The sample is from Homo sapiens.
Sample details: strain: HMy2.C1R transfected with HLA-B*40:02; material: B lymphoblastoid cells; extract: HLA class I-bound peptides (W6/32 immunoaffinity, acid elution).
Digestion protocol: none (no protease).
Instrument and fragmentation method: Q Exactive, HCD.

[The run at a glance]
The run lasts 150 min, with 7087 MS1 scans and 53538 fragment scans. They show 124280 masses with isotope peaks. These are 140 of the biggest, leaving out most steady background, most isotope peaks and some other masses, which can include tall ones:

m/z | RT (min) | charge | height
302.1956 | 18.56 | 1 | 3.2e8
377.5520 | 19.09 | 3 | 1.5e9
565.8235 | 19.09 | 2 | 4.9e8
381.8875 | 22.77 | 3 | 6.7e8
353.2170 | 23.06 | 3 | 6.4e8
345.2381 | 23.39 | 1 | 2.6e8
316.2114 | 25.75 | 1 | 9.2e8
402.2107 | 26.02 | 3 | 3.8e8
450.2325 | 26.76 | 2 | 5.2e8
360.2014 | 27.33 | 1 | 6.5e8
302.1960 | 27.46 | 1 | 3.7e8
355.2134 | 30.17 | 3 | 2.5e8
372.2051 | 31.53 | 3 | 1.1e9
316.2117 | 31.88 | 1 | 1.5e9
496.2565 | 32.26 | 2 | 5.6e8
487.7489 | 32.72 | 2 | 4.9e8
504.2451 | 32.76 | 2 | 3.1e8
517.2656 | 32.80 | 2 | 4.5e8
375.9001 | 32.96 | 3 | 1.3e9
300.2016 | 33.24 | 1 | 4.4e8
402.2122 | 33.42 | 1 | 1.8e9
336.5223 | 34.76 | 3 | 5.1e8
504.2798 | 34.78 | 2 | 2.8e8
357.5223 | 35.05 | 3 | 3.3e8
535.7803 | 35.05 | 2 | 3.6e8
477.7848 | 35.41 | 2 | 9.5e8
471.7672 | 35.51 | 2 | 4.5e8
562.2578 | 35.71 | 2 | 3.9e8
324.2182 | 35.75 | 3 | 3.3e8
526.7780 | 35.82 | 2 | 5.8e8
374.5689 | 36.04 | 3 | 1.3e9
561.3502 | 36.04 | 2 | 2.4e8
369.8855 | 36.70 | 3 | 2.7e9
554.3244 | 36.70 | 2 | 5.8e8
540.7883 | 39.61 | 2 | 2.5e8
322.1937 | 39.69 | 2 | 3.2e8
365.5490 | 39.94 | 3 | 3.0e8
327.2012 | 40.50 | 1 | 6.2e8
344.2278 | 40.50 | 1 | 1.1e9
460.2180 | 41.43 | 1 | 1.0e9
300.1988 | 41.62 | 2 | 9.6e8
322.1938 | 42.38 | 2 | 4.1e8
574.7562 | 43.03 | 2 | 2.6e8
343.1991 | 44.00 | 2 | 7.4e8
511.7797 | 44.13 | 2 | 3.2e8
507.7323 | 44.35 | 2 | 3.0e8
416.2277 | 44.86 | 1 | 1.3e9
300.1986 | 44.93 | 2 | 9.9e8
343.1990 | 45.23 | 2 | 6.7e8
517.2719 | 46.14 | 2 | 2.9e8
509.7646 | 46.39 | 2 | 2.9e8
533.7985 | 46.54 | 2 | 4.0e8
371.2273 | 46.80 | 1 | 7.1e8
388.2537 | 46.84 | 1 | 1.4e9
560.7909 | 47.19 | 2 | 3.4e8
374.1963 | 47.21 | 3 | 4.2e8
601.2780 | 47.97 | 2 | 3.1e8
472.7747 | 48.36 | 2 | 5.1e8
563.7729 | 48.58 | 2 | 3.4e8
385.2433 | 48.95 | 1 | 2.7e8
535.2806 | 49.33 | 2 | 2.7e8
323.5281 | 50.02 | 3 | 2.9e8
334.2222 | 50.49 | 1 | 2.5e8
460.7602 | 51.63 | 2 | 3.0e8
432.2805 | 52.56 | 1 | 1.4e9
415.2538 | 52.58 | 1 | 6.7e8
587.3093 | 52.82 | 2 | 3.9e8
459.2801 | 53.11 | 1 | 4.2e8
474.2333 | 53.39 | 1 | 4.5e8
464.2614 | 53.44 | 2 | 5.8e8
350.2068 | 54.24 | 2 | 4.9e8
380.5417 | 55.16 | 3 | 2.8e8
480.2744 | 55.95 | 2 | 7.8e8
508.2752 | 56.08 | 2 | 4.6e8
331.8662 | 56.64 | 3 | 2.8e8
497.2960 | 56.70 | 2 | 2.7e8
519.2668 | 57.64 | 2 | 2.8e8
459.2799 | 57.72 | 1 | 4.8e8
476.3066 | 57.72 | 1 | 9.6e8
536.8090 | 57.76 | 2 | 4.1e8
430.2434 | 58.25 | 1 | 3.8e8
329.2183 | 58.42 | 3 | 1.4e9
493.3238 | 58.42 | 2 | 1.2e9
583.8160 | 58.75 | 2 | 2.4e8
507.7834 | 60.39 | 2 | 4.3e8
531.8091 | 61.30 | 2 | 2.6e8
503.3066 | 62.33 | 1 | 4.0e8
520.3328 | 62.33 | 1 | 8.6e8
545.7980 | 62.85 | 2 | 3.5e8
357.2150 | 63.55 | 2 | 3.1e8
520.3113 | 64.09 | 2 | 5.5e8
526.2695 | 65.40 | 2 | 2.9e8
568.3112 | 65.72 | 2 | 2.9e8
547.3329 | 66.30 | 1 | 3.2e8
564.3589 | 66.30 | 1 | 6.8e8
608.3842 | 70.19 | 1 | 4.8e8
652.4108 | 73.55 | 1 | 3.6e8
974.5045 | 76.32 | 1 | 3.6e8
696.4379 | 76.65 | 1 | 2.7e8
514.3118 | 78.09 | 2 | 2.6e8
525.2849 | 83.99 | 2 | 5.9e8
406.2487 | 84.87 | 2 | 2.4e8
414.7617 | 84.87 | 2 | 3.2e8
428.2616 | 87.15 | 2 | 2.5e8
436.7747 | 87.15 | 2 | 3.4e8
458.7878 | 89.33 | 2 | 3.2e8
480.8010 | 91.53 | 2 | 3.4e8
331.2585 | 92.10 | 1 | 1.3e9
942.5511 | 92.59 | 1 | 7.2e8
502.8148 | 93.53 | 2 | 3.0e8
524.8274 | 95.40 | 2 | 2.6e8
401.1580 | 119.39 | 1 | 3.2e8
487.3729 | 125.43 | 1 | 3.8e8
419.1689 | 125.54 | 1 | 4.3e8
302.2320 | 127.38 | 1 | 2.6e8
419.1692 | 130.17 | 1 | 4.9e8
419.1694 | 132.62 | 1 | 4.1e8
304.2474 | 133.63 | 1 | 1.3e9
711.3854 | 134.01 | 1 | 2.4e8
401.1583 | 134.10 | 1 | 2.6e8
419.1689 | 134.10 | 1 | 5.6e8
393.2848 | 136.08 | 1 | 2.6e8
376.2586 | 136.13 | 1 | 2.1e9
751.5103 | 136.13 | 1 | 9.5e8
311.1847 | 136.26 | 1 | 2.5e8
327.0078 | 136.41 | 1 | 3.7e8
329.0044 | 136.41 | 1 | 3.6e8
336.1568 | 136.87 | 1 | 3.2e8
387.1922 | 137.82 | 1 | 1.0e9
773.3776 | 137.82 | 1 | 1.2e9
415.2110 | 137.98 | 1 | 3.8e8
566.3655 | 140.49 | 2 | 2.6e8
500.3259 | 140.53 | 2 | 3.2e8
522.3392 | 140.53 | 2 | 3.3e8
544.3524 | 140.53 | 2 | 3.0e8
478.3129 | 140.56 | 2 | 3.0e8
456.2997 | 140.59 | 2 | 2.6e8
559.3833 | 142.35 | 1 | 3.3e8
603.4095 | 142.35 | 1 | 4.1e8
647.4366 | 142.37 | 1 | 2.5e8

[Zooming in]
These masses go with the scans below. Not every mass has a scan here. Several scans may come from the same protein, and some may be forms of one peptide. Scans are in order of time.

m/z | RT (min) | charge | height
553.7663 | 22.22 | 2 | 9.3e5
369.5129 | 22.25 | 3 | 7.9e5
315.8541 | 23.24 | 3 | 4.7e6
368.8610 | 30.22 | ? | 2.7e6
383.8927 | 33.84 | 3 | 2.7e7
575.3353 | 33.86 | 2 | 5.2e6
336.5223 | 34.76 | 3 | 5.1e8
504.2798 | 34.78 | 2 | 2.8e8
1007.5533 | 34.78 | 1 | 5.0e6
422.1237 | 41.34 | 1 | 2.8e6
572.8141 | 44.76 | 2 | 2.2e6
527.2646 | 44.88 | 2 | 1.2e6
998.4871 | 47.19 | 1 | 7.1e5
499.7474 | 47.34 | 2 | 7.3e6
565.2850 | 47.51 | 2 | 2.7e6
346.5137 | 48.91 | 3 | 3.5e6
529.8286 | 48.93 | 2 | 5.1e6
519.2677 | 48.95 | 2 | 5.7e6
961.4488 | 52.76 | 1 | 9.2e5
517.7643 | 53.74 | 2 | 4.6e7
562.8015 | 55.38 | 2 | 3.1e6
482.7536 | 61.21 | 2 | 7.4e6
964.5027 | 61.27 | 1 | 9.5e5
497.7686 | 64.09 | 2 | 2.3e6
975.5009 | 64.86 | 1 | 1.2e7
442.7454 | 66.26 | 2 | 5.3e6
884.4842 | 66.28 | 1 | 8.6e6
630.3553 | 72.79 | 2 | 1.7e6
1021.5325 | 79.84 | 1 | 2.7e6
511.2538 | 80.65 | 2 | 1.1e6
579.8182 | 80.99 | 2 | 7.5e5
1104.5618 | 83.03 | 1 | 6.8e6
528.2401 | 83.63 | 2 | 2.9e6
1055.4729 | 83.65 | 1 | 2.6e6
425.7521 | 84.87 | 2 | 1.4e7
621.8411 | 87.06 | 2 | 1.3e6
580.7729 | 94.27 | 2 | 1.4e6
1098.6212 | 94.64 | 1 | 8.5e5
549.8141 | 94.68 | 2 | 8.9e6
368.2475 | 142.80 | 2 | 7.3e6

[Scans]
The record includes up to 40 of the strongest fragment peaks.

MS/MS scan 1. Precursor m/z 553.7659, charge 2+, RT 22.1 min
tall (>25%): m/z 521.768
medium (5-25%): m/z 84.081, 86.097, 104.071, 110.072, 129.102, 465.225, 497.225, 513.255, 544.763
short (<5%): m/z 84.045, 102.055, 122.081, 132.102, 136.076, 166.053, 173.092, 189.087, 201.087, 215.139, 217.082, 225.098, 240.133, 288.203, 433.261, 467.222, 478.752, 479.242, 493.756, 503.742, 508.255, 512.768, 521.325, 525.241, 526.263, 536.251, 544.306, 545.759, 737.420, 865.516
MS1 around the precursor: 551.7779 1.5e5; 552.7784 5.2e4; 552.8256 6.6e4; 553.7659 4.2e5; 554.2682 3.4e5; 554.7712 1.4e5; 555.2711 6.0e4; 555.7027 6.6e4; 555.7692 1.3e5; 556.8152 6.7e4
What it could be: {"REEQM(ox)ERL": "90%"}
Source protein: Clathrin light chain A (CLTA, P09496)
Matched peaks:
| m/z | ion |
|---|---|
| 84.045 | imm(E-H2O) |
| 86.097 | imm(L/I) |
| 102.055 | imm(E) |
| 132.102 | y1 |
| 288.203 | y2 |
| 521.768 | precursor-CH4SO++ |
| 525.241 | b4-H2O |
| 544.763 | precursor-H2O++ |

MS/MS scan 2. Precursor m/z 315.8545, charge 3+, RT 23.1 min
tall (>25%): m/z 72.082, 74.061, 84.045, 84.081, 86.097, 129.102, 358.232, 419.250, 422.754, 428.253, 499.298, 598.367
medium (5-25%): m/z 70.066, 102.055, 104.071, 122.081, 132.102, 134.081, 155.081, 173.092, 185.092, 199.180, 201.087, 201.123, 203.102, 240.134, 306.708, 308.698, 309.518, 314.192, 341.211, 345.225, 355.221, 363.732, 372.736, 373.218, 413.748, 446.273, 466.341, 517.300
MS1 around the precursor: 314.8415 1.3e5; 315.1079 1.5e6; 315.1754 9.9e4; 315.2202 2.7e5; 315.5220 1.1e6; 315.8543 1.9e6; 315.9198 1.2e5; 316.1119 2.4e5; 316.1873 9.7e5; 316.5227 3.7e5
What it could be: unassigned

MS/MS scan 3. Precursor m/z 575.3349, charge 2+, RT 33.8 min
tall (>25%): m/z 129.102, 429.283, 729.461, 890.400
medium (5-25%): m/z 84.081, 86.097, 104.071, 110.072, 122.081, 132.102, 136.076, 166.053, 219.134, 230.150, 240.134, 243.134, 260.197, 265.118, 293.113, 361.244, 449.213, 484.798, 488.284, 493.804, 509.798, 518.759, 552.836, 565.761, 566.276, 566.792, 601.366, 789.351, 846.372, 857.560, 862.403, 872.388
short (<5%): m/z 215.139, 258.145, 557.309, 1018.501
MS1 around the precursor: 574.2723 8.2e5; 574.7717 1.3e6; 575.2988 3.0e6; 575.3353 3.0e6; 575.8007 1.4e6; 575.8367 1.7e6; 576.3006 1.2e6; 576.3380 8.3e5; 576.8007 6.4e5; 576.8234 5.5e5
What it could be: {"YEKKLRAEL": "99%"}
Source protein: Pre-mRNA-splicing factor ISY1 homolog (ISY1, Q9ULR0)
Matched peaks:
| m/z | ion |
|---|---|
| 84.081 | imm(K-NH3) |
| 86.097 | imm(L/I) |
| 132.102 | y1 |
| 136.076 | imm(Y) |
| 230.150 | int. EK-CO |
| 240.134 | int. EK-H2O |
| 243.134 | y2-H2O |
| 258.145 | int. EK |
| 265.118 | a2 |
| 293.113 | b2 |
| 429.283 | y7++ |
| 484.798 | y8-H2O++ |
| 488.284 | y4 |
| 493.804 | y8++ |
| 601.366 | y5 |
| 729.461 | y6 |
| 857.560 | y7 |

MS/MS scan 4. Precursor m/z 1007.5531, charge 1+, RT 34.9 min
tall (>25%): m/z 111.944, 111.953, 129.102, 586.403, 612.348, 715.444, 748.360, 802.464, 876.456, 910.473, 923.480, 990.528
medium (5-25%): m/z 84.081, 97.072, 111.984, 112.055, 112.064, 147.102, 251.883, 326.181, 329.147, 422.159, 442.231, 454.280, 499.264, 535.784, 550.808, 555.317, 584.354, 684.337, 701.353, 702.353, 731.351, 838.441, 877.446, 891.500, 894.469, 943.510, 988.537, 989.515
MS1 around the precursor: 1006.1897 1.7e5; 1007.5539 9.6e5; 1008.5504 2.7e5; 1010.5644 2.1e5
What it could be: {"YEEVARKL": "95%"}
Source protein: Tropomyosin alpha-4 chain (TPM4, P67936) (or a close relative)
Matched peaks:
| m/z | ion |
|---|---|
| 84.081 | imm(K-NH3) |
| 422.159 | b3 |
| 586.403 | y5 |
| 715.444 | y6 |
| 748.360 | b6 |
| 876.456 | b7 |
| 990.528 | precursor-NH3 |

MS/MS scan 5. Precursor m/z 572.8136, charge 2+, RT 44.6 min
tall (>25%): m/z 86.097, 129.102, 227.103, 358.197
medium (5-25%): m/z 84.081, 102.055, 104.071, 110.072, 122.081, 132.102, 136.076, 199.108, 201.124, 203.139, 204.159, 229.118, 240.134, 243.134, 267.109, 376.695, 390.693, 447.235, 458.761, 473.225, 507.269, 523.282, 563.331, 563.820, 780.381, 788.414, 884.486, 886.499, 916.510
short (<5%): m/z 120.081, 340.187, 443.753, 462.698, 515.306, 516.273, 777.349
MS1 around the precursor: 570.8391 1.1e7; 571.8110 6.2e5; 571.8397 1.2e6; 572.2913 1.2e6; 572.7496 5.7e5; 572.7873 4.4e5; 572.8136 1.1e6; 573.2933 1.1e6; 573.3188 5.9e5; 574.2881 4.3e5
What it could be: {"VEKERELEL": "70%", "DLKEIREEI": "25%"}
More than one peptide fits the precursor and some of the fragments.
Source protein: Coiled-coil domain-containing protein 69 (CCDC69, A6NI79), if the peptide is right
Matched peaks (first sequence):
| m/z | ion |
|---|---|
| 84.081 | imm(K-NH3) |
| 86.097 | imm(L/I) |
| 102.055 | imm(E) |
| 132.102 | y1 |
| 201.124 | a2 |
| 229.118 | b2 |
| 243.134 | y2-H2O |
| 340.187 | b3-NH3 |
| 458.761 | y7++ |
| 507.269 | b8++ |
| 523.282 | y8++ |
| 563.820 | precursor-H2O++ |
| 788.414 | y6 |
| 884.486 | b7 |
| 916.510 | y7 |

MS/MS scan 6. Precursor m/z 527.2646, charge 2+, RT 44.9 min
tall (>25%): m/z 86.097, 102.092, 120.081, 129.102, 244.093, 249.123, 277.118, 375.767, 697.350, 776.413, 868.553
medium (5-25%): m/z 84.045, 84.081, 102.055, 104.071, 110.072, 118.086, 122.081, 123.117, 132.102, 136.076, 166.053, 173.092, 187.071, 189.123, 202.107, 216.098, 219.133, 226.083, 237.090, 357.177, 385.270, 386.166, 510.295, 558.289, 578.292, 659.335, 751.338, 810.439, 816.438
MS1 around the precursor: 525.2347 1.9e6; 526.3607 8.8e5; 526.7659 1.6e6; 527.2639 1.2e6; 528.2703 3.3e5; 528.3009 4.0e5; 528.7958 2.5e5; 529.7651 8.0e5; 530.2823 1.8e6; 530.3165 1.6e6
What it could be: {"NELPLTHET": "90%"}
Source protein: Mucosa-associated lymphoid tissue lymphoma translocation protein 1 (MALT1, Q9UDY8)
Matched peaks:
| m/z | ion |
|---|---|
| 84.045 | imm(E-H2O) |
| 86.097 | imm(L/I) |
| 102.055 | y1-H2O |
| 110.072 | imm(H) |
| 216.098 | a2 |
| 226.083 | b2-H2O |
| 244.093 | b2 |
| 357.177 | b3 |
| 386.166 | y3 |
| 578.292 | int. PLTHE |
| 697.350 | y6 |
| 810.439 | y7 |

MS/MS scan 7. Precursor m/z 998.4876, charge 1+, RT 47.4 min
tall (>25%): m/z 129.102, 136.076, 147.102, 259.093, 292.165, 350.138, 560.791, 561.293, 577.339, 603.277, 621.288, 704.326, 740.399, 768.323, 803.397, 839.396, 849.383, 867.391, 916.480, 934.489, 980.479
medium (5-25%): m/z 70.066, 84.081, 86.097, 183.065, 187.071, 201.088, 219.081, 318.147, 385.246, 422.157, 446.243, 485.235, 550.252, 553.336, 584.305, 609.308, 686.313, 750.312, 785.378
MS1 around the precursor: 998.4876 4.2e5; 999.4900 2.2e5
What it could be: {"EEYKAM(ox)VL": "99%"}
Source protein: Geranylgeranyl pyrophosphate synthase (GGPS1, O95749) (or a close relative)
Matched peaks:
| m/z | ion |
|---|---|
| 84.081 | imm(K-NH3) |
| 86.097 | imm(L/I) |
| 136.076 | imm(Y) |
| 219.081 | int. AM(ox) |
| 259.093 | b2 |
| 292.165 | int. YK |
| 318.147 | int. AM(ox)V |
| 385.246 | y4-CH4SO |
| 422.157 | b3 |
| 446.243 | int. KAM(ox)V |
| 550.252 | b4 |
| 577.339 | y5 |
| 603.277 | b5-H2O |
| 621.288 | b5 |
| 704.326 | b6-CH4SO |
| 740.399 | y6 |
| 750.312 | b6-H2O |
| 768.323 | b6 |
| 803.397 | b7-CH4SO |
| 839.396 | a7 |
| 849.383 | b7-H2O |
| 867.391 | b7 |
| 934.489 | precursor-CH4SO |
| 980.479 | precursor-H2O |

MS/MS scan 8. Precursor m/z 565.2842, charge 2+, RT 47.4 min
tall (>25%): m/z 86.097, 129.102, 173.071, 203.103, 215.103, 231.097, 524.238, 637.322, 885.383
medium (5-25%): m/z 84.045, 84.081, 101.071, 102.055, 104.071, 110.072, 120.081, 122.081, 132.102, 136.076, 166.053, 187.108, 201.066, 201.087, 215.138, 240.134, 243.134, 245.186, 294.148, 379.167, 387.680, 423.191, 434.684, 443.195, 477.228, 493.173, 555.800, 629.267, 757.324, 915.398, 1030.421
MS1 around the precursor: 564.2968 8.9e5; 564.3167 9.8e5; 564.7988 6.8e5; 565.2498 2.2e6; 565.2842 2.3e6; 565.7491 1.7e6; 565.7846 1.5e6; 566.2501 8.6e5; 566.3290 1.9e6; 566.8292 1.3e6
What it could be: {"YEHAQQQLL": "98%"}
Source protein: Docking protein 1 (DOK1, Q99704)
Matched peaks:
| m/z | ion |
|---|---|
| 84.045 | imm(E-H2O) |
| 86.097 | imm(L/I) |
| 101.071 | imm(Q) |
| 102.055 | imm(E) |
| 110.072 | imm(H) |
| 132.102 | y1 |
| 136.076 | imm(Y) |
| 245.186 | y2 |
| 379.167 | b6++ |
| 434.684 | b7-NH3++ |
| 443.195 | b7++ |
| 629.267 | b5 |
| 757.324 | b6 |
| 885.383 | b7 |

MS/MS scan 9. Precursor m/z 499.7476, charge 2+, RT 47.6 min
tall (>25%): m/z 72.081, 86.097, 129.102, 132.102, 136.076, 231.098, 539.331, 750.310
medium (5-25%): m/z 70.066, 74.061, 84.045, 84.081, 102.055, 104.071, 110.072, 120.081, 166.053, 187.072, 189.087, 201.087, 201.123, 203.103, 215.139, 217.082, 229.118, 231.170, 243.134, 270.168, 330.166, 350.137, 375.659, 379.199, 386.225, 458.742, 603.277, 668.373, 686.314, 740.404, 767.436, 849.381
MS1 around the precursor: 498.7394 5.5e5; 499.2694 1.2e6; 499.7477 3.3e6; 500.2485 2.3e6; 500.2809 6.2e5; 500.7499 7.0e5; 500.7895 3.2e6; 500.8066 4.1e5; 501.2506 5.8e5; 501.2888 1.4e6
What it could be: {"EEYKAM(ox)VL": "90%"}
Source protein: Geranylgeranyl pyrophosphate synthase (GGPS1, O95749) (or a close relative)
Matched peaks:
| m/z | ion |
|---|---|
| 72.081 | imm(V) |
| 84.045 | imm(E-H2O) |
| 84.081 | imm(K-NH3) |
| 86.097 | imm(L/I) |
| 102.055 | a1 |
| 132.102 | y1 |
| 136.076 | imm(Y) |
| 231.098 | a2 |
| 231.170 | y2 |
| 375.659 | b6-H2O++ |
| 603.277 | b5-H2O |
| 740.404 | y6 |
| 750.310 | b6-H2O |
| 849.381 | b7-H2O |

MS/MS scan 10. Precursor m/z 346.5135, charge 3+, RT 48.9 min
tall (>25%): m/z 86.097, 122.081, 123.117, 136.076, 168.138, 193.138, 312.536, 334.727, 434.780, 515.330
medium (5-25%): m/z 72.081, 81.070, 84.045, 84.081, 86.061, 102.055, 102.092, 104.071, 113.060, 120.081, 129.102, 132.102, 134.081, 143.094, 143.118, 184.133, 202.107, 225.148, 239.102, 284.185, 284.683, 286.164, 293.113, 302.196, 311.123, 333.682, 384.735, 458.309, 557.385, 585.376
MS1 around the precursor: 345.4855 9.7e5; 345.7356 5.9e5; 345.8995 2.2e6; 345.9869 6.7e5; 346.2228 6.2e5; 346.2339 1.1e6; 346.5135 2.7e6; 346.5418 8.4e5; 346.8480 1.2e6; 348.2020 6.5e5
What it could be: {"YETEGIRGL": "98%"}
Source protein: DNA replication licensing factor MCM6 (MCM6, Q14566)
Matched peaks:
| m/z | ion |
|---|---|
| 84.045 | imm(E-H2O) |
| 86.097 | imm(L/I) |
| 102.055 | imm(E) |
| 132.102 | y1 |
| 136.076 | imm(Y) |
| 293.113 | b2 |
| 458.309 | y4 |
| 515.330 | y5 |

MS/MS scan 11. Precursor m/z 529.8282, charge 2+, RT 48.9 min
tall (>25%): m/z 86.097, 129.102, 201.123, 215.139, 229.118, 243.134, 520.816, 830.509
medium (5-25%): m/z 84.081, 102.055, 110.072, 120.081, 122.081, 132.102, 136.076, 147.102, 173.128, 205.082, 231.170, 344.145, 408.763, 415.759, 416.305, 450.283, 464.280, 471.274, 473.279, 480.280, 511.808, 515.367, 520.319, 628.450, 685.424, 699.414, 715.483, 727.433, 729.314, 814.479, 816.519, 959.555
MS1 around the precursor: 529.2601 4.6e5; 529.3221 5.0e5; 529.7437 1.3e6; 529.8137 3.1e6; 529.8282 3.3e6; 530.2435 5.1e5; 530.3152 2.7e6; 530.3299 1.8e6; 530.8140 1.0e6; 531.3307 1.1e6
What it could be: {"LEKKVESLL": "45%", "LEDKKITVL": "45%"}
More than one peptide fits the precursor and some of the fragments.
Matched peaks (first sequence):
| m/z | ion |
|---|---|
| 84.081 | imm(K-NH3) |
| 86.097 | imm(L/I) |
| 102.055 | imm(E) |
| 132.102 | y1 |
| 215.139 | a2 |
| 243.134 | b2 |
| 408.763 | y7++ |
| 464.280 | b8++ |
| 473.279 | y8++ |
| 520.816 | precursor-H2O++ |
| 727.433 | b6 |
| 816.519 | y7 |

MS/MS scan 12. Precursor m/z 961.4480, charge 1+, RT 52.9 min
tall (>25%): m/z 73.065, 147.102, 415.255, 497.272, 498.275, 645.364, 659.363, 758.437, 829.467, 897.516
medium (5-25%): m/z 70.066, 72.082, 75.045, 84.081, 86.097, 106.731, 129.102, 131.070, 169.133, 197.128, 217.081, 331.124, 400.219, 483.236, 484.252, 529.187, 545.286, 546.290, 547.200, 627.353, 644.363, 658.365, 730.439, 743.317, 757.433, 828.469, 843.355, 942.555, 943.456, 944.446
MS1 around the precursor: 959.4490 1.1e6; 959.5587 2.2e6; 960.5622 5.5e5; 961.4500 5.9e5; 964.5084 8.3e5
What it could be: {"SESDQPVSL": "70%", "ESENSPVIS": "20%"}
More than one peptide fits the precursor and some of the fragments.
Source protein: Nuclear receptor-interacting protein 1 (NRIP1, P48552), if the peptide is right
Matched peaks (first sequence):
| m/z | ion |
|---|---|
| 70.066 | imm(P) |
| 72.082 | imm(V) |
| 86.097 | imm(L/I) |
| 217.081 | b2 |
| 415.255 | y4 |
| 529.187 | b5-H2O |
| 547.200 | b5 |
| 743.317 | b7 |

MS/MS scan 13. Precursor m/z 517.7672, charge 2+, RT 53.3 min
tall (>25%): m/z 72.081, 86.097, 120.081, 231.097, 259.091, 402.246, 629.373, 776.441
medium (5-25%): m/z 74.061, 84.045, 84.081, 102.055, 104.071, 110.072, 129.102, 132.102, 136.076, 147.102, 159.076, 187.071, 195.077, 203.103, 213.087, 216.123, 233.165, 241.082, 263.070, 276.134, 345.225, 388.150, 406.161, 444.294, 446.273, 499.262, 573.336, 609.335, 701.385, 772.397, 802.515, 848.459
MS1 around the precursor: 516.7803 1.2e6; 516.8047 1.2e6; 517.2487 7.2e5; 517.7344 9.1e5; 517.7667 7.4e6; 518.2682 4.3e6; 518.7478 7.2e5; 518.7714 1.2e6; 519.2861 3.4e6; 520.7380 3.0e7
What it could be: {"EEFLNGRAV": "99%"}
Source protein: E3 ubiquitin-protein ligase MGRN1 (MGRN1, O60291)
Matched peaks:
| m/z | ion |
|---|---|
| 72.081 | imm(V) |
| 84.045 | imm(E-H2O) |
| 86.097 | imm(L/I) |
| 102.055 | a1 |
| 120.081 | imm(F) |
| 231.097 | a2 |
| 241.082 | b2-H2O |
| 259.091 | b2 |
| 345.225 | y3 |
| 388.150 | b3-H2O |
| 402.246 | y4 |
| 406.161 | b3 |
| 499.262 | y5-NH3 |
| 629.373 | y6 |
| 776.441 | y7 |

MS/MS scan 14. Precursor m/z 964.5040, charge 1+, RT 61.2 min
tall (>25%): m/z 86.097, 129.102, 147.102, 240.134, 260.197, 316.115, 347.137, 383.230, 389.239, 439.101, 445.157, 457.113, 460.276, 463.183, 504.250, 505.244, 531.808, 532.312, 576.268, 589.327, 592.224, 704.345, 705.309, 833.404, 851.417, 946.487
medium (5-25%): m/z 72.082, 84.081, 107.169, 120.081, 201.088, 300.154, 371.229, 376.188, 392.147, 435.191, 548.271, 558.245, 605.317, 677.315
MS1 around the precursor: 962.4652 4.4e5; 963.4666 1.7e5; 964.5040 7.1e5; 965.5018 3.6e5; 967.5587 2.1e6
What it could be: {"IFDEAEKL": "90%"}
Source protein: Torsin-3A (TOR3A, Q9H497)
Matched peaks:
| m/z | ion |
|---|---|
| 84.081 | imm(K-NH3) |
| 86.097 | imm(L/I) |
| 120.081 | imm(F) |
| 260.197 | y2 |
| 316.115 | int. DEA |
| 371.229 | y3-H2O |
| 376.188 | b3 |
| 389.239 | y3 |
| 392.147 | int. FDE |
| 445.157 | int. DEAE |
| 460.276 | y4 |
| 463.183 | int. FDEA |
| 548.271 | a5 |
| 576.268 | b5 |
| 589.327 | y5 |
| 677.315 | a6 |
| 704.345 | y6 |
| 705.309 | b6 |
| 833.404 | b7 |
| 851.417 | y7 |
| 946.487 | precursor-H2O |

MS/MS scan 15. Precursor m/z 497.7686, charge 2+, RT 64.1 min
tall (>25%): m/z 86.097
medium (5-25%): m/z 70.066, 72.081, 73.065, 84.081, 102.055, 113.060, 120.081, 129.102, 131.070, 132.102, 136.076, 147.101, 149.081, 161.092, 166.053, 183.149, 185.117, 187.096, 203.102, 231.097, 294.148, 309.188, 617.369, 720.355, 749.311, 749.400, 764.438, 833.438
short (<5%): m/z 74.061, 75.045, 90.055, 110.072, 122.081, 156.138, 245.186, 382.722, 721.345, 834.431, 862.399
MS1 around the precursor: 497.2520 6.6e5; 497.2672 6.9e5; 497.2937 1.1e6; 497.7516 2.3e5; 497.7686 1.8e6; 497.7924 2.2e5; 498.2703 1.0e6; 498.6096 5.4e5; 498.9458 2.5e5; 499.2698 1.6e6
What it could be: {"TEFPIIKM(ox)": "99%"}
Source protein: Thioredoxin domain-containing protein 16 (TXNDC16, Q9P2K2)
Matched peaks:
| m/z | ion |
|---|---|
| 70.066 | imm(P) |
| 74.061 | a1 |
| 84.081 | imm(K-NH3) |
| 86.097 | imm(L/I) |
| 102.055 | imm(E) |
| 120.081 | imm(F) |
| 166.053 | y1 |
| 203.102 | a2 |
| 231.097 | b2 |
| 294.148 | y2 |
| 309.188 | y5++ |
| 382.722 | y6++ |
| 617.369 | y5 |
| 764.438 | y6 |

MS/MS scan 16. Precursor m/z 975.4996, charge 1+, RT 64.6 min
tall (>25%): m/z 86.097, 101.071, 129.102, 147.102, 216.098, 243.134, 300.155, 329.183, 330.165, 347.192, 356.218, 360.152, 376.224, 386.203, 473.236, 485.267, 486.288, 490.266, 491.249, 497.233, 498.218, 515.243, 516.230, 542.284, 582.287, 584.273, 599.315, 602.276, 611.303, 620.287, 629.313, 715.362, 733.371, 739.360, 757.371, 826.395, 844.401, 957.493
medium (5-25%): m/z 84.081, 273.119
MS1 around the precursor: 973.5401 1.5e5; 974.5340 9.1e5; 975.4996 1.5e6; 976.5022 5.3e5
What it could be: {"IELEGSQSL": "99%"}
Source protein: Active breakpoint cluster region-related protein (ABR, Q12979)
Matched peaks:
| m/z | ion |
|---|---|
| 86.097 | imm(L/I) |
| 101.071 | imm(Q) |
| 216.098 | int. SQ |
| 243.134 | b2 |
| 273.119 | int. GSQ |
| 300.155 | int. LEG |
| 329.183 | y3-H2O |
| 347.192 | y3 |
| 356.218 | b3 |
| 360.152 | int. GSQS |
| 473.236 | y5-H2O |
| 491.249 | y5 |
| 542.284 | b5 |
| 602.276 | y6-H2O |
| 611.303 | b6-H2O |
| 620.287 | y6 |
| 629.313 | b6 |
| 715.362 | y7-H2O |
| 733.371 | y7 |
| 739.360 | b7-H2O |
| 757.371 | b7 |
| 826.395 | b8-H2O |
| 844.401 | b8 |
| 957.493 | precursor-H2O |
Apparently also in the isolation window: GEKAVNPFL, charge 1, m/z 974.53; its peaks: y3 376.224, b4 386.203, y4 490.266, b6 599.315

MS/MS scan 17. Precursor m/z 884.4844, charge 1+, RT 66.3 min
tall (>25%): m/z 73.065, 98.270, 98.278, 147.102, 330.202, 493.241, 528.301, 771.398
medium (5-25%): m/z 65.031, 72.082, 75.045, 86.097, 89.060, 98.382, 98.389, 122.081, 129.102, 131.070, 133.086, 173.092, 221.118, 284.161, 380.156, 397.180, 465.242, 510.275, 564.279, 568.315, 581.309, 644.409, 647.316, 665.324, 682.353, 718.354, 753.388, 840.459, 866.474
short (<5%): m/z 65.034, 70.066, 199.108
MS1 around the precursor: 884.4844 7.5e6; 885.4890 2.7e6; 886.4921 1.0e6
What it could be: {"(pyro)-QERLATAL": "99%"}
Source protein: Tropomyosin alpha-4 chain (TPM4, P67936) (or a close relative)
Matched peaks:
| m/z | ion |
|---|---|
| 86.097 | imm(L/I) |
| 397.180 | b3 |
| 493.241 | b4-NH3 |
| 510.275 | b4 |
| 564.279 | b5-NH3 |
| 581.309 | b5 |
| 644.409 | y6 |
| 665.324 | b6-NH3 |
| 682.353 | b6 |
| 753.388 | b7 |
| 866.474 | precursor-H2O |

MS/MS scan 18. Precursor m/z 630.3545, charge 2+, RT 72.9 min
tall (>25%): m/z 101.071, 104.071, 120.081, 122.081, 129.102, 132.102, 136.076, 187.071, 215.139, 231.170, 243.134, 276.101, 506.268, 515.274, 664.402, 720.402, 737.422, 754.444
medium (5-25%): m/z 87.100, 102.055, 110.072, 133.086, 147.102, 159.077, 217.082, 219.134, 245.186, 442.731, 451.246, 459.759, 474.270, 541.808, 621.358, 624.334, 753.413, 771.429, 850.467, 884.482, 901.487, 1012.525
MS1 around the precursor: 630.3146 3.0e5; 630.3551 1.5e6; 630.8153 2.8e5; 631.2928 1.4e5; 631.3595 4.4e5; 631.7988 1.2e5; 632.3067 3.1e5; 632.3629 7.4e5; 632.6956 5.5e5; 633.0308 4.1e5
What it could be: {"QEKAALIM(ox)QVL": "90%"}
Source protein: Cleavage stimulation factor subunit 2 tau variant (CSTF2T, Q9H0L4)
Matched peaks:
| m/z | ion |
|---|---|
| 101.071 | a1 |
| 102.055 | imm(E) |
| 132.102 | y1 |
| 231.170 | y2 |
| 442.731 | b8-NH3++ |
| 451.246 | b8++ |
| 506.268 | y4 |
| 515.274 | b9++ |
| 621.358 | precursor-H2O++ |
| 624.334 | b6-NH3 |
| 737.422 | b7-NH3 |
| 754.444 | b7 |
| 901.487 | b8 |
| 1012.525 | b9-NH3 |

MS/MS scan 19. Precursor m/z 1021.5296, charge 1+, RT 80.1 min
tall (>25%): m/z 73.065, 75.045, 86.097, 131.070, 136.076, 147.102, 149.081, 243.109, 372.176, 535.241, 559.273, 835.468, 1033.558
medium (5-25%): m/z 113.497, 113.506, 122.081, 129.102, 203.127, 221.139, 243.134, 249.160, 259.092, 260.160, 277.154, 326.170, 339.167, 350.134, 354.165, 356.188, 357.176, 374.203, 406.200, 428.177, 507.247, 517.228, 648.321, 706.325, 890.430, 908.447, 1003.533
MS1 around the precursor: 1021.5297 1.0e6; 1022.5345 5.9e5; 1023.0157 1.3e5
What it could be: {"EEIYINQL": "90%"}
Source protein: Active breakpoint cluster region-related protein (ABR, Q12979)
Matched peaks:
| m/z | ion |
|---|---|
| 86.097 | imm(L/I) |
| 136.076 | imm(Y) |
| 259.092 | b2 |
| 260.160 | y2 |
| 372.176 | b3 |
| 374.203 | y3 |
| 406.200 | int. EIY |
| 507.247 | a4 |
| 517.228 | b4-H2O |
| 535.241 | b4 |
| 648.321 | b5 |
| 890.430 | b7 |

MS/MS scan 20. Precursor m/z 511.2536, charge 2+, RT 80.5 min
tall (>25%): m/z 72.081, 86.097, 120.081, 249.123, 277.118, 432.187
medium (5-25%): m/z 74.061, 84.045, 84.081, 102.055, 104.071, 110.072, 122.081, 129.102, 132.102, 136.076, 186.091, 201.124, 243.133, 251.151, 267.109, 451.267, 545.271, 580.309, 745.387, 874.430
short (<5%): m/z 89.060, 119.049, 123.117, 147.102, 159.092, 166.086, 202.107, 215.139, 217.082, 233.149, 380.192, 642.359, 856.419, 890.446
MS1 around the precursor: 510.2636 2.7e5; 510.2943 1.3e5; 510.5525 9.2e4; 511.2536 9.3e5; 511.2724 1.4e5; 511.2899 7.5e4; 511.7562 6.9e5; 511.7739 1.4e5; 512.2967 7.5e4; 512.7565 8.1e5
What it could be: {"FESIHFEL": "70%", "FESIIHEF": "15%", "something else": "15%"}
More than one peptide fits the precursor and some of the fragments.
Matched peaks (first sequence):
| m/z | ion |
|---|---|
| 84.045 | imm(E-H2O) |
| 86.097 | imm(L/I) |
| 102.055 | imm(E) |
| 110.072 | imm(H) |
| 120.081 | imm(F) |
| 132.102 | y1 |
| 201.124 | int. SI |
| 217.082 | int. ES |
| 243.133 | y2-H2O |
| 249.123 | a2 |
| 251.151 | int. IH |
| 277.118 | b2 |
| 545.271 | y4 |
| 745.387 | y6 |
| 856.419 | y7-H2O |
| 874.430 | y7 |

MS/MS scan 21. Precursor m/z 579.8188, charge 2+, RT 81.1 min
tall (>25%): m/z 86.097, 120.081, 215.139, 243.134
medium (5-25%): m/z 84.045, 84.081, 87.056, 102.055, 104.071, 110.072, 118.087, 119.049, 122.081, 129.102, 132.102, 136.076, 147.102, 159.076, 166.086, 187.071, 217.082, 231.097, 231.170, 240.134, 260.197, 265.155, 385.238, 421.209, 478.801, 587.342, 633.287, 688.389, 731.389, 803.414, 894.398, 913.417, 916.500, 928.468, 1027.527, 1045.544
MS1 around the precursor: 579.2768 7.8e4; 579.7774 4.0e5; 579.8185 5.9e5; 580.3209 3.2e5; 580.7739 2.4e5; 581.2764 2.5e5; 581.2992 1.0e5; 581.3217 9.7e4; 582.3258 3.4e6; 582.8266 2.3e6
What it could be: {"LEIDGLEEKL": "95%"}
Source protein: Coiled-coil domain-containing protein 167 (CCDC167, Q9P0B6)
Matched peaks:
| m/z | ion |
|---|---|
| 84.045 | imm(E-H2O) |
| 84.081 | imm(K-NH3) |
| 86.097 | imm(L/I) |
| 102.055 | imm(E) |
| 132.102 | y1 |
| 215.139 | a2 |
| 243.134 | b2 |
| 260.197 | y2 |
| 688.389 | y6 |
| 803.414 | y7 |
| 916.500 | y8 |
| 1027.527 | b9 |
| 1045.544 | y9 |

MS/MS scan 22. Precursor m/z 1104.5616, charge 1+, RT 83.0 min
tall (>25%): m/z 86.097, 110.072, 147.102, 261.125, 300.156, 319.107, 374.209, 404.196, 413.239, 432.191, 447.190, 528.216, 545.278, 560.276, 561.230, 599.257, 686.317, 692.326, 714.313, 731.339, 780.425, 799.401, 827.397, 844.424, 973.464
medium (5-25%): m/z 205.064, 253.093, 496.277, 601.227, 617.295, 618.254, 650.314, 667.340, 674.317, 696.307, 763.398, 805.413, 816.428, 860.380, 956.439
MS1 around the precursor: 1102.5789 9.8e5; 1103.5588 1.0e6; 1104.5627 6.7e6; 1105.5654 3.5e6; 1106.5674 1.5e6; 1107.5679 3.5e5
What it could be: {"GEIIM(ox)GNIEL": "99%"}
Source protein: ATP-dependent RNA helicase DDX3X (DDX3X, O00571) (or a close relative)
Matched peaks:
| m/z | ion |
|---|---|
| 86.097 | imm(L/I) |
| 205.064 | int. M(ox)G |
| 261.125 | int. IM(ox) |
| 300.156 | b3 |
| 319.107 | int. M(ox)GN |
| 374.209 | int. IIM(ox) |
| 413.239 | b4 |
| 432.191 | int. IM(ox)GN |
| 496.277 | b5-CH4SO |
| 560.276 | b5 |
| 617.295 | b6 |
| 667.340 | b7-CH4SO |
| 674.317 | y6-H2O |
| 692.326 | y6 |
| 714.313 | b7-NH3 |
| 731.339 | b7 |
| 780.425 | b8-CH4SO |
| 805.413 | y7 |
| 816.428 | a8 |
| 827.397 | b8-NH3 |
| 844.424 | b8 |
| 956.439 | b9-NH3 |
| 973.464 | b9 |

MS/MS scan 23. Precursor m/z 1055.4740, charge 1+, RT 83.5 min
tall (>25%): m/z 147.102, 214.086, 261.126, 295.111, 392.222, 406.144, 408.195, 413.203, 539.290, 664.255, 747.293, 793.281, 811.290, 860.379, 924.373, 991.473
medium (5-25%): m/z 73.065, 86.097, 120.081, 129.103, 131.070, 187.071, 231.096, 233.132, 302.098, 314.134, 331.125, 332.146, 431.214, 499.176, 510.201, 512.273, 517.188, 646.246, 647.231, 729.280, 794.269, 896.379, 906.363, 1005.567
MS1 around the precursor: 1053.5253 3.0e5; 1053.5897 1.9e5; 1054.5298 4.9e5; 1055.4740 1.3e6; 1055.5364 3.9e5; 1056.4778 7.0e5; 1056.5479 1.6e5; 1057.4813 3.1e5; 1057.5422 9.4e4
What it could be: {"GEDSQFM(ox)IL": "99%"}
Source protein: Claspin (CLSPN, Q9HAW4)
Matched peaks:
| m/z | ion |
|---|---|
| 86.097 | imm(L/I) |
| 120.081 | imm(F) |
| 187.071 | b2 |
| 302.098 | b3 |
| 331.125 | int. DSQ |
| 392.222 | y3 |
| 408.195 | int. FM(ox)I |
| 499.176 | b5-H2O |
| 510.201 | int. SQFM(ox) |
| 517.188 | b5 |
| 539.290 | y4 |
| 646.246 | b6-H2O |
| 647.231 | b6-NH3 |
| 664.255 | b6 |
| 747.293 | b7-CH4SO |
| 793.281 | b7-H2O |
| 794.269 | b7-NH3 |
| 811.290 | b7 |
| 860.379 | b8-CH4SO |
| 896.379 | a8 |
| 906.363 | b8-H2O |
| 924.373 | b8 |
| 991.473 | precursor-CH4SO |

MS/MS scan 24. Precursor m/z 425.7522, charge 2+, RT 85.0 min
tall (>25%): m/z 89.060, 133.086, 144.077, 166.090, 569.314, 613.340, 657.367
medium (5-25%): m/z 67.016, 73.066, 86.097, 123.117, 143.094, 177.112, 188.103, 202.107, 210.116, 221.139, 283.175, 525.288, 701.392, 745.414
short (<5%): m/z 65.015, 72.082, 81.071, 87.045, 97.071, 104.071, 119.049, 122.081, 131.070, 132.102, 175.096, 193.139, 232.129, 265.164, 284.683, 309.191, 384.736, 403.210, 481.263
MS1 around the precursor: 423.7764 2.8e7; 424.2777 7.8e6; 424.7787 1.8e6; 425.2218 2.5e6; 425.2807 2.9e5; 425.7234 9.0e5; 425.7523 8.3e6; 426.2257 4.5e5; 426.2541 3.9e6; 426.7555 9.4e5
What it could be: no confident match

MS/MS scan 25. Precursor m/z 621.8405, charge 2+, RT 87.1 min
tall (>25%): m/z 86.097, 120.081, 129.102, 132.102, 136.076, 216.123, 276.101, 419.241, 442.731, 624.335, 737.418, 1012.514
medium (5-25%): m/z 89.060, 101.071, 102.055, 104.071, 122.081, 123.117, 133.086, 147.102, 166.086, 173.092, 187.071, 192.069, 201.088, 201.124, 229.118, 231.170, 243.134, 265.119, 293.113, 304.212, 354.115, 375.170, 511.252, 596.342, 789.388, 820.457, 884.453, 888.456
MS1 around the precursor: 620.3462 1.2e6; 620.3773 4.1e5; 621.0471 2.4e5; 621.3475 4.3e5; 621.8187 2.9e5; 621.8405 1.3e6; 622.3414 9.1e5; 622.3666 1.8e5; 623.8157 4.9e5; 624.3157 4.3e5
Against scan 18, the neutral mass is about 17.03 Da lighter. Shared peaks include that scan's y1 and y2. Shifted by that mass, divided by the ion's charge: that scan's b7 to 737.418, b8 to 884.453, b8++ to 442.731.
What it could be: {"(pyro)-QEKAALIM(ox)QVL": "99%"}
Source protein: Cleavage stimulation factor subunit 2 tau variant (CSTF2T, Q9H0L4)
Matched peaks:
| m/z | ion |
|---|---|
| 86.097 | imm(L/I) |
| 101.071 | imm(Q) |
| 102.055 | imm(E) |
| 132.102 | y1 |
| 231.170 | y2 |
| 375.170 | int. M(ox)QV |
| 442.731 | b8++ |
| 511.252 | b5 |
| 596.342 | a6 |
| 624.335 | b6 |
| 737.418 | b7 |
| 820.457 | b8-CH4SO |
| 884.453 | b8 |
| 1012.514 | b9 |

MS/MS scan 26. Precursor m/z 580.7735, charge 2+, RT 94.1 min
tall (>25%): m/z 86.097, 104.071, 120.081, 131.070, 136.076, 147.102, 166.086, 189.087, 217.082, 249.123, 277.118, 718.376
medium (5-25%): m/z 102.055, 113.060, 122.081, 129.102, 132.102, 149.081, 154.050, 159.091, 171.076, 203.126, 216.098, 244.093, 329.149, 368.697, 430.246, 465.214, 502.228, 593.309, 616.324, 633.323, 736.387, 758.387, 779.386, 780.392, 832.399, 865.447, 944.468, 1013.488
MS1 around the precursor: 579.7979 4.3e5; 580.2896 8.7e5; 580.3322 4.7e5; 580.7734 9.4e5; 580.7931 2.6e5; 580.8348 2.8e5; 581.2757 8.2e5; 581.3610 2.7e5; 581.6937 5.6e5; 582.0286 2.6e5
What it could be: {"SEWKGPFYF": "99%"}
Source protein: Serine/threonine-protein phosphatase CPPED1 (CPPED1, Q9BRF8)
Matched peaks:
| m/z | ion |
|---|---|
| 102.055 | imm(E) |
| 120.081 | imm(F) |
| 136.076 | imm(Y) |
| 159.091 | imm(W) |
| 166.086 | y1 |
| 189.087 | a2 |
| 217.082 | b2 |
| 329.149 | y2 |
| 430.246 | int. KGPF |
| 465.214 | int. GPFY |
| 758.387 | y6 |
| 832.399 | b7 |
| 944.468 | y7 |

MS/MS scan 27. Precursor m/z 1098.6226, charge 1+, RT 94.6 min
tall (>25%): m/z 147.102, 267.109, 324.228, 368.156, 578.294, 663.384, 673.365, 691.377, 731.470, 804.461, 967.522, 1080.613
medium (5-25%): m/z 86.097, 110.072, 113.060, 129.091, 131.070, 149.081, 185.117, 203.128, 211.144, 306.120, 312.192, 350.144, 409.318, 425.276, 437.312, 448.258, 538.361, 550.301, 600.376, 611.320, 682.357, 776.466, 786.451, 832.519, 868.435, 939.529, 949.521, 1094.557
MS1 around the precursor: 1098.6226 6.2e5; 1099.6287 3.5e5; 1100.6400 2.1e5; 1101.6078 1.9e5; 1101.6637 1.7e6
What it could be: {"HETPLIIYL": "99%"}
Source protein: GPI-anchor transamidase component PIGU (PIGU, Q9H490)
Matched peaks:
| m/z | ion |
|---|---|
| 86.097 | imm(L/I) |
| 110.072 | imm(H) |
| 211.144 | int. PL |
| 267.109 | b2 |
| 312.192 | int. TPL |
| 324.228 | int. PLI |
| 368.156 | b3 |
| 425.276 | int. TPLI |
| 437.312 | int. PLII |
| 550.301 | a5 |
| 578.294 | b5 |
| 600.376 | int. PLIIY |
| 663.384 | a6 |
| 673.365 | b6-H2O |
| 691.377 | b6 |
| 731.470 | y6 |
| 776.466 | a7 |
| 786.451 | b7-H2O |
| 804.461 | b7 |
| 832.519 | y7 |
| 939.529 | a8 |
| 949.521 | b8-H2O |
| 967.522 | b8 |
| 1080.613 | precursor-H2O |

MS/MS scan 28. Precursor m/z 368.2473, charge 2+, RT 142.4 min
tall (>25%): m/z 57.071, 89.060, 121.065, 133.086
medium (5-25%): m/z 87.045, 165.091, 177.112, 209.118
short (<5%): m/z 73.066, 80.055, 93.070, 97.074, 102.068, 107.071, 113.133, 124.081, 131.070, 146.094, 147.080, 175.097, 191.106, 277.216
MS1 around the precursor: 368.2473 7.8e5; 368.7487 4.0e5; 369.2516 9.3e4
What it could be: unassigned

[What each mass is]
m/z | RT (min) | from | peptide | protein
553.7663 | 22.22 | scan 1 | REEQM(ox)ERL | CLTA
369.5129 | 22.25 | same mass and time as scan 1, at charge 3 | REEQM(ox)ERL | CLTA
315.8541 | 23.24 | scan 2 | unknown | -
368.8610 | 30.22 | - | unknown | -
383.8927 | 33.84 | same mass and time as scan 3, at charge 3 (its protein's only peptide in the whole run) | YEKKLRAEL | ISY1 (rests on one peptide)
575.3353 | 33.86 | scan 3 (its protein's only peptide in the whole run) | YEKKLRAEL | ISY1 (rests on one peptide)
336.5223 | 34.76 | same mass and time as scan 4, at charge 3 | YEEVARKL | TPM4 (or a close relative)
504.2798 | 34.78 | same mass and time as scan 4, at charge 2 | YEEVARKL | TPM4 (or a close relative)
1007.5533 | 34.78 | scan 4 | YEEVARKL | TPM4 (or a close relative)
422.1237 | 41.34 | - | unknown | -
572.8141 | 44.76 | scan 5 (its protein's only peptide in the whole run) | VEKERELEL (uncertain) | CCDC69, if the peptide is right (rests on one peptide)
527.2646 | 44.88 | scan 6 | NELPLTHET | MALT1
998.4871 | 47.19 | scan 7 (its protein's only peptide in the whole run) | EEYKAM(ox)VL | GGPS1 (or a close relative) (rests on one peptide)
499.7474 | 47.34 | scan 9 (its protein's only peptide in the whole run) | EEYKAM(ox)VL | GGPS1 (or a close relative) (rests on one peptide)
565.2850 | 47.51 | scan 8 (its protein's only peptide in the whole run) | YEHAQQQLL | DOK1 (rests on one peptide)
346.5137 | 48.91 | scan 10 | YETEGIRGL | MCM6
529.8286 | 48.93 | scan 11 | LEKKVESLL (only a guess) | -
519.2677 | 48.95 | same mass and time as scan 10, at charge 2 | YETEGIRGL | MCM6
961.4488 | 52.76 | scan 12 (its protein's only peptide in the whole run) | SESDQPVSL (uncertain) | NRIP1, if the peptide is right (rests on one peptide)
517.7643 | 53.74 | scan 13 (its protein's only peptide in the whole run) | EEFLNGRAV | MGRN1 (rests on one peptide)
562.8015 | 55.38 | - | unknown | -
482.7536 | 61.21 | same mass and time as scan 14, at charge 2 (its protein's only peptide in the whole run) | IFDEAEKL | TOR3A (rests on one peptide)
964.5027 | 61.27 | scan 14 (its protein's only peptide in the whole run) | IFDEAEKL | TOR3A (rests on one peptide)
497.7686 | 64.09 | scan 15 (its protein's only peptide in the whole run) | TEFPIIKM(ox) | TXNDC16 (rests on one peptide)
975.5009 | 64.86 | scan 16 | IELEGSQSL | ABR
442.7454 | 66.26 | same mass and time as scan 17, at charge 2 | (pyro)-QERLATAL | TPM4 (or a close relative)
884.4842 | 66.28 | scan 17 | (pyro)-QERLATAL | TPM4 (or a close relative)
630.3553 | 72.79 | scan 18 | QEKAALIM(ox)QVL | CSTF2T
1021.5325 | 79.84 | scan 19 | EEIYINQL | ABR
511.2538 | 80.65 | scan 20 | FESIHFEL (uncertain) | -
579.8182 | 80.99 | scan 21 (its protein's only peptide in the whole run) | LEIDGLEEKL | CCDC167 (rests on one peptide)
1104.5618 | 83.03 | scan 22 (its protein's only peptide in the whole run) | GEIIM(ox)GNIEL | DDX3X (or a close relative) (rests on one peptide)
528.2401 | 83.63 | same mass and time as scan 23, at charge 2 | GEDSQFM(ox)IL | CLSPN
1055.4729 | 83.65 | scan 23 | GEDSQFM(ox)IL | CLSPN
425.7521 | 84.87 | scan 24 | unknown | -
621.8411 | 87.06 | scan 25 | (pyro)-QEKAALIM(ox)QVL | CSTF2T
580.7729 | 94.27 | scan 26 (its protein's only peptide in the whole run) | SEWKGPFYF | CPPED1 (rests on one peptide)
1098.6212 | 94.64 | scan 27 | HETPLIIYL | PIGU
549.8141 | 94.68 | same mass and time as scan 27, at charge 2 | HETPLIIYL | PIGU
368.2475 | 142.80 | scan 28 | unknown | -

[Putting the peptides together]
- Scans 4 and 17: 2 peptides of Tropomyosin alpha-4 chain (TPM4, P67936). These scans cover residues 67-74 and 126-133 of its 248 residues. Each could also come from a close relative.
- Scans 16 and 19: 2 peptides of Active breakpoint cluster region-related protein (ABR, Q12979). These scans cover residues 103-110 and 557-565 of its 859 residues.